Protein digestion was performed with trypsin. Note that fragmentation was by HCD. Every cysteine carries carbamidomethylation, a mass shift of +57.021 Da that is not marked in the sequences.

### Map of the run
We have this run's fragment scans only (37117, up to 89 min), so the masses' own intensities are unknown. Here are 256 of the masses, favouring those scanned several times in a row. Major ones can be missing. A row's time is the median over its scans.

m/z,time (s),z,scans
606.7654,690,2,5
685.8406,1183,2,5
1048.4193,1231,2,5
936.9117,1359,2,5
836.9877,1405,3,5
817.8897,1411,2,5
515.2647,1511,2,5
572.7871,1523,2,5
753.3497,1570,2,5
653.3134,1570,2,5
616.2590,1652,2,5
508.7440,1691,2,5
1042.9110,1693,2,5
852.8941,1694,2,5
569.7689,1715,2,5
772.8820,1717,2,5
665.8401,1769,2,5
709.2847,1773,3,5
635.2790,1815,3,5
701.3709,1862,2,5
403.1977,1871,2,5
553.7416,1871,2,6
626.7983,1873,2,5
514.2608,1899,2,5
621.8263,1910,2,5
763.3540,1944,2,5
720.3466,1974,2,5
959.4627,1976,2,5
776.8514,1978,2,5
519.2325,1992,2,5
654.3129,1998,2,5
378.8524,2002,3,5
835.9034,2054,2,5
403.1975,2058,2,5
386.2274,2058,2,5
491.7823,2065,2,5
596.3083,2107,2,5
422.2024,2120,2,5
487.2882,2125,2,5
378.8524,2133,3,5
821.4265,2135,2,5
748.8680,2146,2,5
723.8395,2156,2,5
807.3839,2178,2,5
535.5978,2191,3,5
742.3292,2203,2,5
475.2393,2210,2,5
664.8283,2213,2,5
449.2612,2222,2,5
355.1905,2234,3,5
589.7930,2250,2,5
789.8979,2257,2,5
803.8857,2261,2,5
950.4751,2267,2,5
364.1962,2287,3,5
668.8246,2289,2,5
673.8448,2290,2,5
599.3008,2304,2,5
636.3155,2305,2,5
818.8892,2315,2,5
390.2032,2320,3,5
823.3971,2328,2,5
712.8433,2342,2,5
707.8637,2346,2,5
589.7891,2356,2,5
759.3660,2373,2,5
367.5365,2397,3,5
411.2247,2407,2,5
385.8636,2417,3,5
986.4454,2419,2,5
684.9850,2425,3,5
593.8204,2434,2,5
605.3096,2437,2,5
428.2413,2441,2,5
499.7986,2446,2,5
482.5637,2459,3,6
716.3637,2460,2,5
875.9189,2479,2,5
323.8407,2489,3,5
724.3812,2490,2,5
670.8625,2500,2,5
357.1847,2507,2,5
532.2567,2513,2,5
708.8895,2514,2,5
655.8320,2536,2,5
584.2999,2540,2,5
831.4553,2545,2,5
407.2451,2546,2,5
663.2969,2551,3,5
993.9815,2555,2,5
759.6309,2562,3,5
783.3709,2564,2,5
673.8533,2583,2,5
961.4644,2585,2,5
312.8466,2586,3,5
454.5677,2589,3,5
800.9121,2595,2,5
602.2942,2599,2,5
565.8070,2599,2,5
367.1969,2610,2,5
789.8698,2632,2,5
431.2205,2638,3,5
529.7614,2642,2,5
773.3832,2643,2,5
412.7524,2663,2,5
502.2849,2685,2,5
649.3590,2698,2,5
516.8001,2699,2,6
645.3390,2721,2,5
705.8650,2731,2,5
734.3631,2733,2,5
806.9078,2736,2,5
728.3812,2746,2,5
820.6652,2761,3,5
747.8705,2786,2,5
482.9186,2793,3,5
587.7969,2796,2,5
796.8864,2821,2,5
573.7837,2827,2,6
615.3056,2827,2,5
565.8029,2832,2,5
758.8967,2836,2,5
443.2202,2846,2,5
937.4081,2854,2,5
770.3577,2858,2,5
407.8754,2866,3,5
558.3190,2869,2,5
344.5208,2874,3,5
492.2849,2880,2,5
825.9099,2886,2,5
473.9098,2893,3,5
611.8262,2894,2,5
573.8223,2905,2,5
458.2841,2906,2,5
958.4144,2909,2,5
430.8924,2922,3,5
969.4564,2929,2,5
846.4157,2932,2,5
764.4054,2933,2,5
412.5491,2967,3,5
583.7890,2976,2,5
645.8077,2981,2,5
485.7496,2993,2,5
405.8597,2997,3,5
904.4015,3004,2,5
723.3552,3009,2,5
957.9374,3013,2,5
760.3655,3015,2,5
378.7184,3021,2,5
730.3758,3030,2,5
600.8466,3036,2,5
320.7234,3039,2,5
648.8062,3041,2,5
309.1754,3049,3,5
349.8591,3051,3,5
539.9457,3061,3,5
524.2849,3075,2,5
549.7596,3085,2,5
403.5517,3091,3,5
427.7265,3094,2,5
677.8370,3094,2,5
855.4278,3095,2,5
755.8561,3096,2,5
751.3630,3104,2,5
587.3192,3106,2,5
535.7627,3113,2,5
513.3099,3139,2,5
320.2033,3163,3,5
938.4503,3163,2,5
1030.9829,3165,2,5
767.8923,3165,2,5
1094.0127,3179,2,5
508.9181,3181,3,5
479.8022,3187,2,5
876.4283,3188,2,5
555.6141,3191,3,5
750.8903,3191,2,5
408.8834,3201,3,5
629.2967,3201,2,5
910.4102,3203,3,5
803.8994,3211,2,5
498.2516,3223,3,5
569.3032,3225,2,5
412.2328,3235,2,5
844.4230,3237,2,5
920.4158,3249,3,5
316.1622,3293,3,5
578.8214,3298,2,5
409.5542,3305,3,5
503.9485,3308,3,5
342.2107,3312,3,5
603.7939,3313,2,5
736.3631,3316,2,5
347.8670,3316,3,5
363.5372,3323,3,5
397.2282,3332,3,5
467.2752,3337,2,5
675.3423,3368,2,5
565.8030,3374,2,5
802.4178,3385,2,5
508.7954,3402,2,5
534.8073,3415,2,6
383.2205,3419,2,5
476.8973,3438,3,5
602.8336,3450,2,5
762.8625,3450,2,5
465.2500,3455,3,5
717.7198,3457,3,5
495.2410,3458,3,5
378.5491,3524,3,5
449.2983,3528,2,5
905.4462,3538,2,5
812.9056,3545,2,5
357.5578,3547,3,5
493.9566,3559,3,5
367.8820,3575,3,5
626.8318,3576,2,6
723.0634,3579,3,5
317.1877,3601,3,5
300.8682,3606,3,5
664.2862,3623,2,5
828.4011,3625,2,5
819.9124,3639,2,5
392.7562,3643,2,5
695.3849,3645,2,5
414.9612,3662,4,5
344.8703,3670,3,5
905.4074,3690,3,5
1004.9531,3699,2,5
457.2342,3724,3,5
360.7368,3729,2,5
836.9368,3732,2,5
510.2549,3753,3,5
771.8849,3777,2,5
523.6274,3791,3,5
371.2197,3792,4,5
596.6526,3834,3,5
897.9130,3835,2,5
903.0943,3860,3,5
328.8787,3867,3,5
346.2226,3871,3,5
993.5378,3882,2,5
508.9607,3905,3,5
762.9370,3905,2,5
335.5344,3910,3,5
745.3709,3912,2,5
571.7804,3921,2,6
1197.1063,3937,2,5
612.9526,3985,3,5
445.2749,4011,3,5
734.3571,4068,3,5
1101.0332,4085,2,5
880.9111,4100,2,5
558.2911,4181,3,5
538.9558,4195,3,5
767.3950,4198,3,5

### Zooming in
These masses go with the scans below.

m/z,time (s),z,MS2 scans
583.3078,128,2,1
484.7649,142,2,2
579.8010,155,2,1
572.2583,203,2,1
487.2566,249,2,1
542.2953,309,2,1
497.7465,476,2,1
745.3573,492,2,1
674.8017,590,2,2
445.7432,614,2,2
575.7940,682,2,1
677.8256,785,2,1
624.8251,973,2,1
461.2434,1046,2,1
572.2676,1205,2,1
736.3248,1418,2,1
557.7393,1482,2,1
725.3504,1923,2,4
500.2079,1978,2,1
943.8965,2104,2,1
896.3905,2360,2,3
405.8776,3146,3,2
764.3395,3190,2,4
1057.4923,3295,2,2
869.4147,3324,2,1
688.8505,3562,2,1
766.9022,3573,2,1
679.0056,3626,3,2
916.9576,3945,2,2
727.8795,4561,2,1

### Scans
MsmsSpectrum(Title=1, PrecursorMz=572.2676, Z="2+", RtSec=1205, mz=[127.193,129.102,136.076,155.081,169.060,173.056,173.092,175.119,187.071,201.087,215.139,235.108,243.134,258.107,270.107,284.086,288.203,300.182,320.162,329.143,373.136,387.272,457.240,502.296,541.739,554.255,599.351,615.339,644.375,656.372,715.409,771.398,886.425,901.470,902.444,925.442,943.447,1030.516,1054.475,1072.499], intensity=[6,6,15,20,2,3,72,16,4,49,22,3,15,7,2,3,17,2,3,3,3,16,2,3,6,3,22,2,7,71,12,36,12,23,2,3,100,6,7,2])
Top hit: AEGDDGPDVLR [high]
Marked peaks: y9 (943.447) | a2 (173.092) | y6 (656.372) | b2 (201.087) | y7 (771.398) | y5 (599.351) | GP internal (155.081) | y2 (288.203) | y3 (387.272) | y1 (175.119) | y8 (886.425) | b3 (258.107) | y10-H2O (1054.475) | EG internal (187.071) | y4 (502.296) | y9-H2O (925.442) | GD internal (173.056) | b4 (373.136) | EG-H2O internal (169.060) | DGP internal (270.107) | y10 (1072.499) | y5++ (300.182)

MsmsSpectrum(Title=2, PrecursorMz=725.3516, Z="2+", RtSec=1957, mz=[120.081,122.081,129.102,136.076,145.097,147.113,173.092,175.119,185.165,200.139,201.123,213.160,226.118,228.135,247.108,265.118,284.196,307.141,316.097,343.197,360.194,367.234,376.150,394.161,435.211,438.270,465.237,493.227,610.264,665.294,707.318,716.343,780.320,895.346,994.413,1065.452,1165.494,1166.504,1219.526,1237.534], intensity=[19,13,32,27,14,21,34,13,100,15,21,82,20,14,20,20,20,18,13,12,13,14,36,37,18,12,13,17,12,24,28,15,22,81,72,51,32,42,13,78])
Top hit: LVATAVDDTEGACK [high]
Marked peaks: a2 (185.165) | b2 (213.160) | y8 (895.346) | y12 (1237.534) | y9 (994.413) | y10 (1065.452) | y11 (1166.504) | AT internal (173.092) | y1-H2O (129.102) | y6 (665.294) | y7 (780.320) | y1 (147.113) | b3 (284.196) | y2 (307.141) | precursor-H2O++ (716.343) | AT-CO internal (145.097) | b4-H2O (367.234) | y12-H2O (1219.526) | VATA internal (343.197) | y12-H2O++ (610.264) | b5-H2O (438.270)

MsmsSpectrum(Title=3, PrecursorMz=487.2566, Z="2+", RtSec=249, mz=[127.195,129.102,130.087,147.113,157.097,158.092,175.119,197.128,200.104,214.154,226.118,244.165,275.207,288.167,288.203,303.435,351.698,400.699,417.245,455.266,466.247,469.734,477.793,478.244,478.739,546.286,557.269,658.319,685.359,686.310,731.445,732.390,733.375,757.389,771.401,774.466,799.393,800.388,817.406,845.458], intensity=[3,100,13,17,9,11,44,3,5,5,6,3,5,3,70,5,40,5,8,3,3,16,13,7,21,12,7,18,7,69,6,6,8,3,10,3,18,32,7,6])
Top hit: GVDREELR [high]
Marked peaks: a2 (129.102) | y2 (288.203) | b6 (686.310) | y1 (175.119) | y5++ (351.698) | y6-NH3 (800.388) | precursor-NH3++ (478.739) | b7 (799.393) | a6 (658.319) | y4 (546.286) | y1-NH3 (158.092) | a7 (771.401) | b2 (157.097) | y3 (417.245) | b5 (557.269) | y5-NH3 (685.359) | y6-NH3++ (400.699)

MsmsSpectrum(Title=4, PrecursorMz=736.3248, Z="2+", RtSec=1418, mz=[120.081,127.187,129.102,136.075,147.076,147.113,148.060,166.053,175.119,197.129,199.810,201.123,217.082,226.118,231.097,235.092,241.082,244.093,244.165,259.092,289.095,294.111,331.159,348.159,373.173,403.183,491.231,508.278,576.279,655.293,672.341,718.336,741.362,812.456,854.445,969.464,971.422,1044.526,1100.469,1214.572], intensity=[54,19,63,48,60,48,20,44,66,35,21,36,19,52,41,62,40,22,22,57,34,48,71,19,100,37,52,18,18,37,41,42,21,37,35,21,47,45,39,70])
Top hit: EELENTTSEYEK [fairly high]
Marked peaks: y1-H2O (129.102) | b2 (259.092) | imm(Y) (136.075) | y1 (147.113) | y8 (971.422) | a2 (231.097) | b2-H2O (241.082) | y9 (1100.469) | y5 (655.293)

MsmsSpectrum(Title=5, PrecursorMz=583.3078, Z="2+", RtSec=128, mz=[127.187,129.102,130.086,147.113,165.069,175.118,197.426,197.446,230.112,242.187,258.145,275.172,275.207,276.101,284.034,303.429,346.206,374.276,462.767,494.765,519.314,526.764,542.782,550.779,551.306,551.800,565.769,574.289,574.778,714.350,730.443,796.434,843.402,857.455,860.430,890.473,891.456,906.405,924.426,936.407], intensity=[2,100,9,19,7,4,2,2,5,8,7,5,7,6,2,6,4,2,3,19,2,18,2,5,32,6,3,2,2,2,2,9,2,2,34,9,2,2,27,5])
Top hit: no reliable match

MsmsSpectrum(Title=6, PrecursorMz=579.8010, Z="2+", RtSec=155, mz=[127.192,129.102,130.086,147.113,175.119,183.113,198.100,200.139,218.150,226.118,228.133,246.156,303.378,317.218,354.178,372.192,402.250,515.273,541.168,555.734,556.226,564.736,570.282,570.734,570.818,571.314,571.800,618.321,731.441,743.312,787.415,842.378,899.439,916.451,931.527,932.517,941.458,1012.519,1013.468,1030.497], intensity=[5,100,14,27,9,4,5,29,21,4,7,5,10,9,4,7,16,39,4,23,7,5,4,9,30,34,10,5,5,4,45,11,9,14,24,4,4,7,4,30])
Top hit: KNEPNCVVAK [high]
Marked peaks: y1-H2O (129.102) | y7 (787.415) | y9 (1030.497) | y2-H2O (200.139) | y1 (147.113) | y2 (218.150) | y8 (916.451) | y1-NH3 (130.086) | b7 (842.378) | y8-NH3 (899.439) | y3 (317.218) | b3 (372.192) | b8 (941.458) | y9-NH3 (1013.468) | b6 (743.312) | b3-H2O (354.178) | b2-NH3 (226.118)

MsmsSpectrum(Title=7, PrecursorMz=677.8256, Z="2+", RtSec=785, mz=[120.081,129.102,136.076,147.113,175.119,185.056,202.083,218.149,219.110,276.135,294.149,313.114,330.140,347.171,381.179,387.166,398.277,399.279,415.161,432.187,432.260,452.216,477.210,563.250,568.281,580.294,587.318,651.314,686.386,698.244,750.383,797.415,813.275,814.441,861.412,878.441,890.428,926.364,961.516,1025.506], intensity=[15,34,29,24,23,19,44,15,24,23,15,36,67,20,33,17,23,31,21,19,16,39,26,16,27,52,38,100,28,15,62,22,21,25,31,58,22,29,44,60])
Top hit: SNQFQVAQASM(ox)K [high]
Marked peaks: y6 (651.314) | b3 (330.140) | y7 (750.383) | y9 (1025.506) | y8 (878.441) | y9-CH4SO (961.516) | b2 (202.083) | y4 (452.216) | y6-CH4SO (587.318) | b3-NH3 (313.114) | y1-H2O (129.102) | y3 (381.179) | y8-NH3 (861.412) | y7-CH4SO (686.386) | y10-H2O++ (568.281) | b4 (477.210) | y8-CH4SO (814.441) | y1 (147.113) | QF internal (276.135) | b2-NH3 (185.056) | y5-NH3 (563.250) | imm(F) (120.081) | y2 (294.149)

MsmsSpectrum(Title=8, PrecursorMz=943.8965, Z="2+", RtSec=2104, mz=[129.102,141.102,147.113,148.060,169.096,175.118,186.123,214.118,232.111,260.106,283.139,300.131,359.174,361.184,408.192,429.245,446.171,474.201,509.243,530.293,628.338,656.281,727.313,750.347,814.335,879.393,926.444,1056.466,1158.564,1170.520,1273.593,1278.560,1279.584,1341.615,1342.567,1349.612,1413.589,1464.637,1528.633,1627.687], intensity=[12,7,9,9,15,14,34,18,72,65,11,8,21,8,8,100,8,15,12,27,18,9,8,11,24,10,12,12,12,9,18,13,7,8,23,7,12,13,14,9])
Top hit: CVVDAGDNLESAM(ox)TCTK [high]
Marked peaks: a2 (232.111) | b2 (260.106) | y7 (814.335) | y12 (1342.567) | b3 (359.174) | b4 (474.201) | y14 (1528.633) | y12-CH4SO (1278.560) | y1-H2O (129.102) | y13 (1413.589) | y9 (1056.466) | y4 (509.243) | y7-CH4SO (750.347) | y8-CH4SO (879.393) | y10 (1170.520) | y5 (656.281) | y15 (1627.687) | y1 (147.113) | y3 (408.192) | y6 (727.313)

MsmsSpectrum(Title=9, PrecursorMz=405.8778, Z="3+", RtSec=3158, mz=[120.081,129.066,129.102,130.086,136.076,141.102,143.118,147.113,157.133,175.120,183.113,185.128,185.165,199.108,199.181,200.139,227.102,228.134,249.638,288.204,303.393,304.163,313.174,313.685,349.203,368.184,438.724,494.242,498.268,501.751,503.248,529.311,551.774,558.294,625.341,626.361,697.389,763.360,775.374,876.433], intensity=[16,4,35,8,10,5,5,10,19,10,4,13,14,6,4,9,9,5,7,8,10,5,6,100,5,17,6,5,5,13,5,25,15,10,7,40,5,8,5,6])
Top hit: IPELSKDEER [fairly high]
Marked peaks: y9+++ (368.184) | y9++ (551.774) | y1 (175.120) | y6 (763.360) | y7++ (438.724) | y8-H2O++ (494.242) | y8++ (503.248) | y2 (304.163)

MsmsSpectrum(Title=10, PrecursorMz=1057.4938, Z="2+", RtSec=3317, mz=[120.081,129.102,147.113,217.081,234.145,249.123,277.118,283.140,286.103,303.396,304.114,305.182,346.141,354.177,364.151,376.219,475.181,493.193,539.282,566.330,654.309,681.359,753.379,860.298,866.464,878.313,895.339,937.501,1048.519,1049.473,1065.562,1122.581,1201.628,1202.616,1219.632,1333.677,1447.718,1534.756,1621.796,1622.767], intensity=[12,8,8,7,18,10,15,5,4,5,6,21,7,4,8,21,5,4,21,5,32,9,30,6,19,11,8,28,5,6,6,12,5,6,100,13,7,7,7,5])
Top hit: FESESSNNPGQAIVDYAASK [high]
Marked peaks: y12 (1219.632) | y6 (654.309) | y7 (753.379) | y9 (937.501) | y5 (539.282) | y4 (376.219) | y3 (305.182) | y8 (866.464) | y2 (234.145) | b2 (277.118) | y13 (1333.677) | y11 (1122.581) | imm(F) (120.081) | b8-NH3 (878.313) | a2 (249.123) | b3 (364.151) | y1 (147.113) | b8 (895.339) | y1-H2O (129.102) | y15 (1534.756) | y14 (1447.718) | b3-H2O (346.141) | y16 (1621.796) | ES internal (217.081) | y12-NH3 (1202.616) | y10 (1065.562) | SES internal (304.114) | PGQAIV internal (566.330) | PGQ internal (283.140) | b4-H2O (475.181) | y12-H2O (1201.628) | SES-H2O internal (286.103) | PGQA internal (354.177) | b4 (493.193)

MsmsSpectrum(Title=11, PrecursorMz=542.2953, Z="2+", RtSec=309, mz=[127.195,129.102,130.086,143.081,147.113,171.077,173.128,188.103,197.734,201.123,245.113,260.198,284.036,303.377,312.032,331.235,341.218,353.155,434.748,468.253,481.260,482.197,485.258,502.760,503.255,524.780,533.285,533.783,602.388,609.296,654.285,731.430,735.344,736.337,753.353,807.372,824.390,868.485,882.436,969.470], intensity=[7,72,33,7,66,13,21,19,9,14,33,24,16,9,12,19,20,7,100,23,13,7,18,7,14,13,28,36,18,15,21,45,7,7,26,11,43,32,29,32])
Top hit: NTHETAVAIK [high]
Marked peaks: y8++ (434.748) | y1-H2O (129.102) | y1 (147.113) | y7 (731.430) | b8 (824.390) | precursor-NH3++ (533.783) | y1-NH3 (130.086) | y8 (868.485) | precursor-H2O++ (533.285) | b7 (753.353) | y2 (260.198) | b6 (654.285) | y3 (331.235) | a2 (188.103) | y6 (602.388) | b3 (353.155) | b4 (482.197) | b7-H2O (735.344)

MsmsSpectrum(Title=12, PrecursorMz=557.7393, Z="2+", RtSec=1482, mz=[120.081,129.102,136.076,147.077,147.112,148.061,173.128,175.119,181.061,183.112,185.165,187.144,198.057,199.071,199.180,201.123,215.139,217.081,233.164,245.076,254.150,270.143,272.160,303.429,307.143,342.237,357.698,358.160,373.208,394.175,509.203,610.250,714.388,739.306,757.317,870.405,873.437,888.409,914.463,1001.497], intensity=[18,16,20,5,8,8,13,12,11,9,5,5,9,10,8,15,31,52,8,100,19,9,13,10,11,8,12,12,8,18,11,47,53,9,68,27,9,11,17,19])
Top hit: DELFTDSCK [high]
Marked peaks: b2 (245.076) | y6 (757.317) | a2 (217.081) | y5 (610.250) | y7 (870.405) | y3 (394.175) | imm(F) (120.081) | y1-H2O (129.102) | b3 (358.160) | y4 (509.203) | y2 (307.143) | y6-H2O (739.306) | y1 (147.112)

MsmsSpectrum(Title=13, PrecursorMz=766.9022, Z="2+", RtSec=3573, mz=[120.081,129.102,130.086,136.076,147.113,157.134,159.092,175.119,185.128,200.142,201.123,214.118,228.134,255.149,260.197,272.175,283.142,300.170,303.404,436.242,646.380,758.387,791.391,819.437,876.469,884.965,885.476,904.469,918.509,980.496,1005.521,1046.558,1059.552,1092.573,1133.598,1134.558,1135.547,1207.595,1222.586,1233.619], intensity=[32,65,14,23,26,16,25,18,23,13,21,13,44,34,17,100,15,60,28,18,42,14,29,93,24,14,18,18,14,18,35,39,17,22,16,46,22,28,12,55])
Top hit: WLVEETEPISTTK [fairly high]
Marked peaks: a2 (272.175) | y1-H2O (129.102) | b2 (300.170) | y11 (1233.619) | y10 (1134.558) | y6 (646.380) | y9 (1005.521) | y1 (147.113) | imm(W) (159.092) | y8 (876.469) | y4 (436.242) | y1-NH3 (130.086) | precursor-NH3++ (758.387)

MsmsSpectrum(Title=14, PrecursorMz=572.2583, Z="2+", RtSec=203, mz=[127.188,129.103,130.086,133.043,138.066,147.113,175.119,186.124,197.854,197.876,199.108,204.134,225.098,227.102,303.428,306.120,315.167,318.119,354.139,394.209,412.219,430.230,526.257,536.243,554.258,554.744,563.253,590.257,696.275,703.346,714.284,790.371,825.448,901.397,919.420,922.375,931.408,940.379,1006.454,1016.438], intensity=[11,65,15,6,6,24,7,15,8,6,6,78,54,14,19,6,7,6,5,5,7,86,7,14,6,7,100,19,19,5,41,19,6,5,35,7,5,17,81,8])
Top hit: HSESLCPEGK [high]
Marked peaks: precursor-H2O++ (563.253) | y4 (430.230) | y9 (1006.454) | y2 (204.134) | y1-H2O (129.103) | b2 (225.098) | b6 (714.284) | y8 (919.420) | y1 (147.113) | b6-H2O (696.275) | y5 (590.257) | y7 (790.371) | b8 (940.379) | y2-H2O (186.124) | y1-NH3 (130.086) | PE internal (227.102) | b5-H2O (536.243) | b8-H2O (922.375) | y3-H2O (315.167) | y4-H2O (412.219) | imm(C(cam)) (133.043) | PE-CO internal (199.108) | b5 (554.258) | y6 (703.346) | b3 (354.139)

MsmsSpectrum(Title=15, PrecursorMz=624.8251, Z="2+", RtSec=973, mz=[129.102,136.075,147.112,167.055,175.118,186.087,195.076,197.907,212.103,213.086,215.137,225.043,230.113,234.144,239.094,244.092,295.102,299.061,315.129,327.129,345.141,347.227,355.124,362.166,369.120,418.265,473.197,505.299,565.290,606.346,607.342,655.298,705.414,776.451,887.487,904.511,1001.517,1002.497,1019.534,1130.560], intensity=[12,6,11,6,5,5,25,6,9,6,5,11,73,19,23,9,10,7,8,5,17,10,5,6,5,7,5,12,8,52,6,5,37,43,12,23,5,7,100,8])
Top hit: TQDQAVTSALSK [high]
Marked peaks: y10 (1019.534) | b2 (230.113) | y6 (606.346) | y8 (776.451) | y7 (705.414) | y9 (904.511) | y2 (234.144) | b3 (345.141) | y5 (505.299) | y9-NH3 (887.487) | y1-H2O (129.102) | y1 (147.112) | y3 (347.227) | QD internal (244.092) | b2-H2O (212.103) | y11-H2O++ (565.290) | y11-NH3 (1130.560) | DQA internal (315.129) | y10-NH3 (1002.497) | y4 (418.265) | b2-NH3 (213.086) | b3-H2O (327.129) | y10-H2O (1001.517) | b4 (473.197)

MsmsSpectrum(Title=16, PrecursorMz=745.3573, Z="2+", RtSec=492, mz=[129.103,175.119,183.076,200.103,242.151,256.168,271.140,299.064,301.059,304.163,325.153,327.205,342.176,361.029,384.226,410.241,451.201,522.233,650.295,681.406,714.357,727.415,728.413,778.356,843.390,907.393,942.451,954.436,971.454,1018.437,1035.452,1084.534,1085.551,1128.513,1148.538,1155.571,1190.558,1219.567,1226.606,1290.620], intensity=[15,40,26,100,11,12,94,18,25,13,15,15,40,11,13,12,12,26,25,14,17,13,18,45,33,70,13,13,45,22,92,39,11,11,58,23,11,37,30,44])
Top hit: AQAALQEQQAM(ox)ER [high]
Marked peaks: b2 (200.103) | b3 (271.140) | y8 (1035.452) | y7 (907.393) | y9 (1148.538) | y8-CH4SO (971.454) | y6 (778.356) | y11 (1290.620) | b4 (342.176) | y1 (175.119) | y9-CH4SO (1084.534) | y10 (1219.567) | y11-CH4SO (1226.606) | y4 (522.233) | b2-NH3 (183.076) | y5 (650.295) | y10-CH4SO (1155.571) | y8-NH3 (1018.437) | y6-CH4SO (714.357) | b4-NH3 (325.153) | QAAL internal (384.226) | y2 (304.163) | AAL internal (256.168) | y3 (451.201) | LQ internal (242.151)

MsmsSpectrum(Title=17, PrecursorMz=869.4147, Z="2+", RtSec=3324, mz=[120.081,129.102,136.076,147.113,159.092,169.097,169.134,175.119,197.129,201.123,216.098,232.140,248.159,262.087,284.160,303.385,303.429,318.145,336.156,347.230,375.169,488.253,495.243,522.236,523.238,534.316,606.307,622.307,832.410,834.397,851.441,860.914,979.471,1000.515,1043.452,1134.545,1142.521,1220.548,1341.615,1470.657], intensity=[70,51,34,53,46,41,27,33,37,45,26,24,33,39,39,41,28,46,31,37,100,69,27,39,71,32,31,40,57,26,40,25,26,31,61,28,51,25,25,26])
Top hit: APVESYEESLEDIEK [fairly high]
Marked peaks: y1 (147.113) | y1-H2O (129.102) | b2 (169.097) | imm(Y) (136.076) | y12 (1470.657) | y11 (1341.615)

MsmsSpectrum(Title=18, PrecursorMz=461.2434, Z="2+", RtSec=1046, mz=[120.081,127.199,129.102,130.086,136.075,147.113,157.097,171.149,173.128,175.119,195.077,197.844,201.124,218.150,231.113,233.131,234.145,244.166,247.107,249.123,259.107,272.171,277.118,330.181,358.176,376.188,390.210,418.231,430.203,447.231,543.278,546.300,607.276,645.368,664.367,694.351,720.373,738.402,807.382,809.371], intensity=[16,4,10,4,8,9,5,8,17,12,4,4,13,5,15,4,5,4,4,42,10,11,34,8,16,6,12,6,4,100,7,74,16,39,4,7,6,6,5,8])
Top hit: EFVVGGASR [high]
Marked peaks: y5 (447.231) | y6 (546.300) | a2 (249.123) | y7 (645.368) | b2 (277.118) | b3-H2O (358.176) | imm(F) (120.081) | y4 (390.210) | y1 (175.119) | VG-CO internal (129.102) | b2-H2O (259.107) | b3 (376.188) | VG internal (157.097) | y5-NH3 (430.203)

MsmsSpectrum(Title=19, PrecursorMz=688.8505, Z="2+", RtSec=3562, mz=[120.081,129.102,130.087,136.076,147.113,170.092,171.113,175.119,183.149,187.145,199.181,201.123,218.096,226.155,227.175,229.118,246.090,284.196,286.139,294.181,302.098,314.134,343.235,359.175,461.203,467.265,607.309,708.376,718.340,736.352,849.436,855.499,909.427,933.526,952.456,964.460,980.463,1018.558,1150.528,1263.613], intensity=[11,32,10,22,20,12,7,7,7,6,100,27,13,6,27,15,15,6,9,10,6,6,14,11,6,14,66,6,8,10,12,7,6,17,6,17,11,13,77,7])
Top hit: IIGEDLEPSEFK [high]
Marked peaks: a2 (199.181) | y10 (1150.528) | y5 (607.309) | y1-H2O (129.102) | DL-CO internal (201.123) | b2 (227.175) | y1 (147.113) | y8 (964.460) | DL internal (229.118) | y7 (849.436) | imm(F) (120.081) | y2 (294.181) | y6 (736.352) | y1-NH3 (130.087) | y6-H2O (718.340) | y11 (1263.613) | IG internal (171.113) | PSEF internal (461.203) | b3 (284.196) | EPS internal (314.134) | GED internal (302.098)

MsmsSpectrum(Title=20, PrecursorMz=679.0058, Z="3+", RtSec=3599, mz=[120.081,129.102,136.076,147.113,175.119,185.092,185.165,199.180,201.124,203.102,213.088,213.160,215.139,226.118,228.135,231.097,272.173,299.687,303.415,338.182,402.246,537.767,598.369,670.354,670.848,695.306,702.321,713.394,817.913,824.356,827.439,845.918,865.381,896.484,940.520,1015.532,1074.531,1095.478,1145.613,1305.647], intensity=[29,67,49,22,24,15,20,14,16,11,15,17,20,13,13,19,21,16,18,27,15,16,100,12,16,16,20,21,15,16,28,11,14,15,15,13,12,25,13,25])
Top hit: KEVCNAYTELNDPVVQR [high]
Marked peaks: y5 (598.369) | imm(Y) (136.076) | y7 (827.439) | b9 (1095.478) | y1 (175.119) | y6 (713.394) | b6 (702.321) | y5++ (299.687) | y8 (940.520) | y3 (402.246) | b7 (865.381)

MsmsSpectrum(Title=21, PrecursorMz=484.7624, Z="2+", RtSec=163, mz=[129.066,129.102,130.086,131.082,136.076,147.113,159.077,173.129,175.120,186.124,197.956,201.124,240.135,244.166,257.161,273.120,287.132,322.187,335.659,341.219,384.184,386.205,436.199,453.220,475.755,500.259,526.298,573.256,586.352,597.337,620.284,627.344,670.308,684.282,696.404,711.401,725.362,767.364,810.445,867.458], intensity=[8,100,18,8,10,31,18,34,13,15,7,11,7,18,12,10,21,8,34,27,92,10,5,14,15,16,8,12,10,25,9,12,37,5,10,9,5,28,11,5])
Top hit: TGNVAHIEK [high]
Marked peaks: y1-H2O (129.102) | y1 (147.113) | y5 (597.337) | y1-NH3 (130.086) | b2 (159.077) | precursor-H2O++ (475.755) | y7 (810.445) | y6 (696.404) | b3 (273.120) | a2 (131.082) | AHI internal (322.187) | y4 (526.298) | y8 (867.458)

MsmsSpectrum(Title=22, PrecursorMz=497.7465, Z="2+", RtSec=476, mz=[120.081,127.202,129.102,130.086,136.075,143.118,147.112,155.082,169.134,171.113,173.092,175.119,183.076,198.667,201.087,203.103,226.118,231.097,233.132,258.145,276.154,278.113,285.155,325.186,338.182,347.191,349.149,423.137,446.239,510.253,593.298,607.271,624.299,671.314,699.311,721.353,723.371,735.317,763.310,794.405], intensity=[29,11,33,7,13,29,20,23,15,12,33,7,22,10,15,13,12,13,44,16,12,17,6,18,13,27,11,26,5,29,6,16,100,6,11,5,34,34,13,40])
Top hit: EAAVNYAEK [high]
Marked peaks: y5 (624.299) | y7 (794.405) | y6 (723.371) | a2 (173.092) | y1-H2O (129.102) | y4 (510.253) | AV-CO internal (143.118) | y3 (347.191) | b2-H2O (183.076) | y1 (147.112) | NY internal (278.113) | y2-H2O (258.145) | y5-NH3 (607.271) | b2 (201.087) | imm(Y) (136.075) | y2 (276.154) | AV internal (171.113) | NYA internal (349.149) | y1-NH3 (130.086) | AVN internal (285.155)

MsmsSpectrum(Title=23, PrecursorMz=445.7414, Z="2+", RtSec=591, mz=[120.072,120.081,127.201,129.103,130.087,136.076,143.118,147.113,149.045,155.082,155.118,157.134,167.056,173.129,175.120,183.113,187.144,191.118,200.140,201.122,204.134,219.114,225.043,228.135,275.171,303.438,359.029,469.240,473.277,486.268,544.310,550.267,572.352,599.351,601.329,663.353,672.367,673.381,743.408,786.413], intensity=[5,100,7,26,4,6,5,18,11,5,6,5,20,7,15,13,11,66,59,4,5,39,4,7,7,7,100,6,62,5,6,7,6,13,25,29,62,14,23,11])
Top hit: FAAGAPTAGK [high]
Marked peaks: imm(F) (120.081) | a2 (191.118) | y5 (473.277) | y8 (672.367) | b2 (219.114) | y1-H2O (129.103) | y7 (601.329) | y9 (743.408) | y1 (147.113) | y3 (275.171) | y5-H2O++ (228.135) | y6 (544.310) | y2 (204.134) | y1-NH3 (130.087)

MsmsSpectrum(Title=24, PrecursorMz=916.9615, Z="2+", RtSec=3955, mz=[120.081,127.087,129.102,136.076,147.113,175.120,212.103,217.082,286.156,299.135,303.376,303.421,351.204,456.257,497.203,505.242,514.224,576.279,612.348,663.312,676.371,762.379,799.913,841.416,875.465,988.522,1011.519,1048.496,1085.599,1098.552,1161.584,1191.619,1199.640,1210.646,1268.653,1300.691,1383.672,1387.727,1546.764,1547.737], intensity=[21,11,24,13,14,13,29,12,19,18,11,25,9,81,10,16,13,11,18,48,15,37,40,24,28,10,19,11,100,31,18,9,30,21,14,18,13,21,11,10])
Top hit: FSPNSTNPIIVSAGWDK [high]
Marked peaks: y10 (1085.599) | y6 (663.312) | y15++ (799.913) | y7 (762.379) | y11 (1199.640) | PN internal (212.103) | y8 (875.465) | y1-H2O (129.102) | y13 (1387.727) | imm(F) (120.081) | SPN internal (299.135) | y12 (1300.691) | y4 (505.242) | y1 (147.113) | PNSTN internal (514.224) | y5 (576.279)

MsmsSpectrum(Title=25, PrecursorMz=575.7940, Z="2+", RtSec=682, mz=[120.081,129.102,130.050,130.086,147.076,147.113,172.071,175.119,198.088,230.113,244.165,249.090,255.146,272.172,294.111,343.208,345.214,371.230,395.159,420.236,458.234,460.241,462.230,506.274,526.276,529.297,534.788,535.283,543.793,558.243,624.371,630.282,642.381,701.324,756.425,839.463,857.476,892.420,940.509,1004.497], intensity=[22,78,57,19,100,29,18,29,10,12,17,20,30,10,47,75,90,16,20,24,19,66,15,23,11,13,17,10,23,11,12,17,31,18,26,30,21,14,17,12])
Top hit: KLEGTINTM(ox)Q [high]
Marked peaks: y1 (147.076) | y1-NH3 (130.050) | y2 (294.111) | b6 (642.381) | b8-H2O (839.463) | b7 (756.425) | b8-H2O++ (420.236) | precursor-CH4SO++ (543.793) | b8 (857.476) | y3 (395.159) | b9-CH4SO (940.509) | b3 (371.230) | b5 (529.297) | y2-CH4SO (230.113) | b6-H2O (624.371) | b9 (1004.497)

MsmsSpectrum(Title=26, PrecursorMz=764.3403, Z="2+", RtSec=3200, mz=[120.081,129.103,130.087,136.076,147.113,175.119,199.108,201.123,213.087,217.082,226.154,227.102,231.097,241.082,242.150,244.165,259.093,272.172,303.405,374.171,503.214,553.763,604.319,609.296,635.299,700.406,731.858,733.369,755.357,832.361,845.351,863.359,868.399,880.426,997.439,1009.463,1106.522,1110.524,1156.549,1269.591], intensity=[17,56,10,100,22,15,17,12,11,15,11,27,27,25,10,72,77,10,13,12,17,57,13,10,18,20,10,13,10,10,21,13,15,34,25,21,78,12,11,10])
Top hit: EEYPEFECSIPK [high]
Marked peaks: imm(Y) (136.076) | y9 (1106.522) | b2 (259.093) | y2 (244.165) | y9++ (553.763) | y1-H2O (129.103) | y7 (880.426) | a2 (231.097) | PE internal (227.102) | b2-H2O (241.082) | y1 (147.113) | y8 (1009.463) | y10++ (635.299) | imm(F) (120.081) | PE-CO internal (199.108) | PEFE internal (503.214) | y6 (733.369) | y5 (604.319) | PEF internal (374.171) | SI internal (201.123) | y2-H2O (226.154) | y1-NH3 (130.087) | y10 (1269.591)

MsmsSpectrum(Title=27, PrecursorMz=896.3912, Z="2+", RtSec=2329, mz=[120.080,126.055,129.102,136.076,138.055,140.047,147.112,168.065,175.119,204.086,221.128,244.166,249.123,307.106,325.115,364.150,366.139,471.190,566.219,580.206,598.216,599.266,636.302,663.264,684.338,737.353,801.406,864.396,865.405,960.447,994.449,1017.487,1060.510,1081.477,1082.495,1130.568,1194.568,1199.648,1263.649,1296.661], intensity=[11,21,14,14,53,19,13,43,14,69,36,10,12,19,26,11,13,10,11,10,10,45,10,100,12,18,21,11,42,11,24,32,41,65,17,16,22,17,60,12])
Top hit: TFDSM(ox)LSEGATNEM(ox)VK [high]
Marked peaks: y10 (1081.477) | y8 (865.405) | a2 (221.128) | y10-CH4SO (1017.487) | y9 (994.449) | y11 (1194.568) | y8-CH4SO (801.406) | y6 (737.353) | y11-CH4SO (1130.568) | y1-H2O (129.102) | y1 (147.112) | b2 (249.123) | precursor-CH4SO++ (864.396) | imm(F) (120.080) | b3 (364.150) | y5 (636.302) | b5-H2O (580.206) | b5 (598.216)

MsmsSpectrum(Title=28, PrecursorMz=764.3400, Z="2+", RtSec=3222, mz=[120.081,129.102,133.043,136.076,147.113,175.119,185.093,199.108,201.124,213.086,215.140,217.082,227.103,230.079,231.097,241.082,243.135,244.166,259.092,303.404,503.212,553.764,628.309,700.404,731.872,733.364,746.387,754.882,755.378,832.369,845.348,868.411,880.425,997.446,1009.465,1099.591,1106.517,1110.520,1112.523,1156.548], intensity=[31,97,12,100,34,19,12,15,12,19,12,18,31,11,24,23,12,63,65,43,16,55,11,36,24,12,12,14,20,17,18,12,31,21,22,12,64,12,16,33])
Same precursor as scan 26 and at about the same time. The peaks in common include that scan's b2, y1, y2, y7, y8, y9 and y9++.
Top hit: EEYPEFECSIPK [high]
Marked peaks: imm(Y) (136.076) | y1-H2O (129.102) | b2 (259.092) | y9 (1106.517) | y2 (244.166) | y9++ (553.764) | y1 (147.113) | y7 (880.425) | PE internal (227.103) | imm(F) (120.081) | a2 (231.097) | b2-H2O (241.082) | y8 (1009.465) | PEFE internal (503.212) | PE-CO internal (199.108) | SI internal (201.124) | imm(C(cam)) (133.043)

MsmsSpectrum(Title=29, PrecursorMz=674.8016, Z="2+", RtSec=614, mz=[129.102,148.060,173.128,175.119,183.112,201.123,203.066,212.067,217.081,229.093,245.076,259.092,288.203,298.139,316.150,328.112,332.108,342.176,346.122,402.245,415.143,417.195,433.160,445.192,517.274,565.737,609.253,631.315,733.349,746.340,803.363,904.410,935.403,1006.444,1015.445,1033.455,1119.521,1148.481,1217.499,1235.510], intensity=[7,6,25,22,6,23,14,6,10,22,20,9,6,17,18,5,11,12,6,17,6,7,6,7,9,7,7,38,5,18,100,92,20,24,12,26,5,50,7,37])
Top hit: LSDETGDNDNIR [high]
Marked peaks: y7 (803.363) | y8 (904.410) | y10 (1148.481) | y5 (631.315) | y11 (1235.510) | y9 (1033.455) | a2 (173.128) | b2 (201.123) | y1 (175.119) | DE internal (245.076) | b3 (316.150) | y6 (746.340) | b3-H2O (298.139) | y3 (402.245) | SD internal (203.066) | y9-H2O (1015.445) | SDE internal (332.108) | DE-CO internal (217.081) | y4 (517.274) | y11-H2O (1217.499) | a4 (417.195) | b4 (445.192) | y11-H2O++ (609.253) | y10-H2O++ (565.737) | DET internal (346.122) | b2-H2O (183.112) | y2 (288.203) | DET-H2O internal (328.112)

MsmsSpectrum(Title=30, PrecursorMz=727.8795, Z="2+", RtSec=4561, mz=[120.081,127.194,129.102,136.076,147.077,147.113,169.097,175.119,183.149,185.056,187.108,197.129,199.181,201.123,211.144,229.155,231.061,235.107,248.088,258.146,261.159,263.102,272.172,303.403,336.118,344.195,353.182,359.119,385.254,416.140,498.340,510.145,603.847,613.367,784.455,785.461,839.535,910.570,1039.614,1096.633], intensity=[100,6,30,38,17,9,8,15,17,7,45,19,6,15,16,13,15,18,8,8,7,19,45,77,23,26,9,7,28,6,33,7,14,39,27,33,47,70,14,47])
Top hit: N(deam)DQGEALLDILPR [fairly high]
Marked peaks: y8 (910.570) | y10 (1096.633) | y7 (839.535) | y2 (272.172) | y5 (613.367) | y4 (498.340) | y3 (385.254) | y1 (175.119) | b2 (231.061) | y9 (1039.614) | y11-H2O++ (603.847) | b3 (359.119) | b4 (416.140)

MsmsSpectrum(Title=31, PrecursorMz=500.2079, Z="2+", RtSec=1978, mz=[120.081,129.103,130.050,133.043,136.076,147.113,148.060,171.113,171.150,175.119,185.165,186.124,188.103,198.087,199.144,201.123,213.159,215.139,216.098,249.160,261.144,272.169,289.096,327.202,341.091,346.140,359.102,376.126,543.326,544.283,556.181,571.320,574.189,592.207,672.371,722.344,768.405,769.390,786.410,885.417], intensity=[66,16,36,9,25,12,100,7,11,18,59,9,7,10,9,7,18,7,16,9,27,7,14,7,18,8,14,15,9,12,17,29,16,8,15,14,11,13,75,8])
Top hit: ESCQSFLE [fairly high]
Marked peaks: y1 (148.060) | imm(F) (120.081) | y1-H2O (130.050) | y2 (261.144) | b5-H2O (574.189) | SCQ internal (376.126) | b3-H2O (359.102) | imm(C(cam)) (133.043) | b5 (592.207)

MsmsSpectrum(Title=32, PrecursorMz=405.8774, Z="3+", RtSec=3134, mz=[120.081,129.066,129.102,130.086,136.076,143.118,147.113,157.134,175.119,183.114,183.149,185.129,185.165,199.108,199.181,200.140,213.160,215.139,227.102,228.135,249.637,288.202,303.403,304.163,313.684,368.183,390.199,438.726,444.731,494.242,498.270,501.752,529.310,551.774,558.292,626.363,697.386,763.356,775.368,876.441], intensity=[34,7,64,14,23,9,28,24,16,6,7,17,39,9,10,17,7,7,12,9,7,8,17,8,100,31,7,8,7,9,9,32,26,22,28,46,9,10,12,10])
Same precursor as scan 9 and at about the same time. Recurring here: scan 9's y1, y2, y6, y7++, y9++ and y9+++.
Top hit: IPELSKDEER [fairly high]
Marked peaks: y9+++ (368.183) | y9++ (551.774) | y1 (175.119) | y7 (876.441) | y6 (763.356) | y8-H2O++ (494.242) | y2 (304.163) | y7++ (438.726) | a2 (183.149)

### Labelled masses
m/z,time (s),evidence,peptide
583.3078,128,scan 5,unlabelled
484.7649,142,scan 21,TGNVAHIEK
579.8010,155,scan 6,KNEPNCVVAK
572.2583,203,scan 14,HSESLCPEGK
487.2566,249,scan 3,GVDREELR
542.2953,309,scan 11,NTHETAVAIK
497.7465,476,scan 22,EAAVNYAEK
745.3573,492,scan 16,AQAALQEQQAM(ox)ER
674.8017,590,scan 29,LSDETGDNDNIR
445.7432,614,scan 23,FAAGAPTAGK
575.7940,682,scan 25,KLEGTINTM(ox)Q
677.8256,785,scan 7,SNQFQVAQASM(ox)K
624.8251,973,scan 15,TQDQAVTSALSK
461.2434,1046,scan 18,EFVVGGASR
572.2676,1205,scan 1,AEGDDGPDVLR
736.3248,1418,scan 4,EELENTTSEYEK
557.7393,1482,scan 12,DELFTDSCK
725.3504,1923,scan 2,LVATAVDDTEGACK
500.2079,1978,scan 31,ESCQSFLE
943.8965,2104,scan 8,CVVDAGDNLESAM(ox)TCTK
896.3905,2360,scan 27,TFDSM(ox)LSEGATNEM(ox)VK
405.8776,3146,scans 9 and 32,IPELSKDEER
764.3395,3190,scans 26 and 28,EEYPEFECSIPK
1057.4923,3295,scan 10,FESESSNNPGQAIVDYAASK
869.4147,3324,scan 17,APVESYEESLEDIEK
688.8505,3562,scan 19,IIGEDLEPSEFK
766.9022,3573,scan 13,WLVEETEPISTTK
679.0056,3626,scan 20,KEVCNAYTELNDPVVQR
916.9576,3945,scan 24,FSPNSTNPIIVSAGWDK
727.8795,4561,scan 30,N(deam)DQGEALLDILPR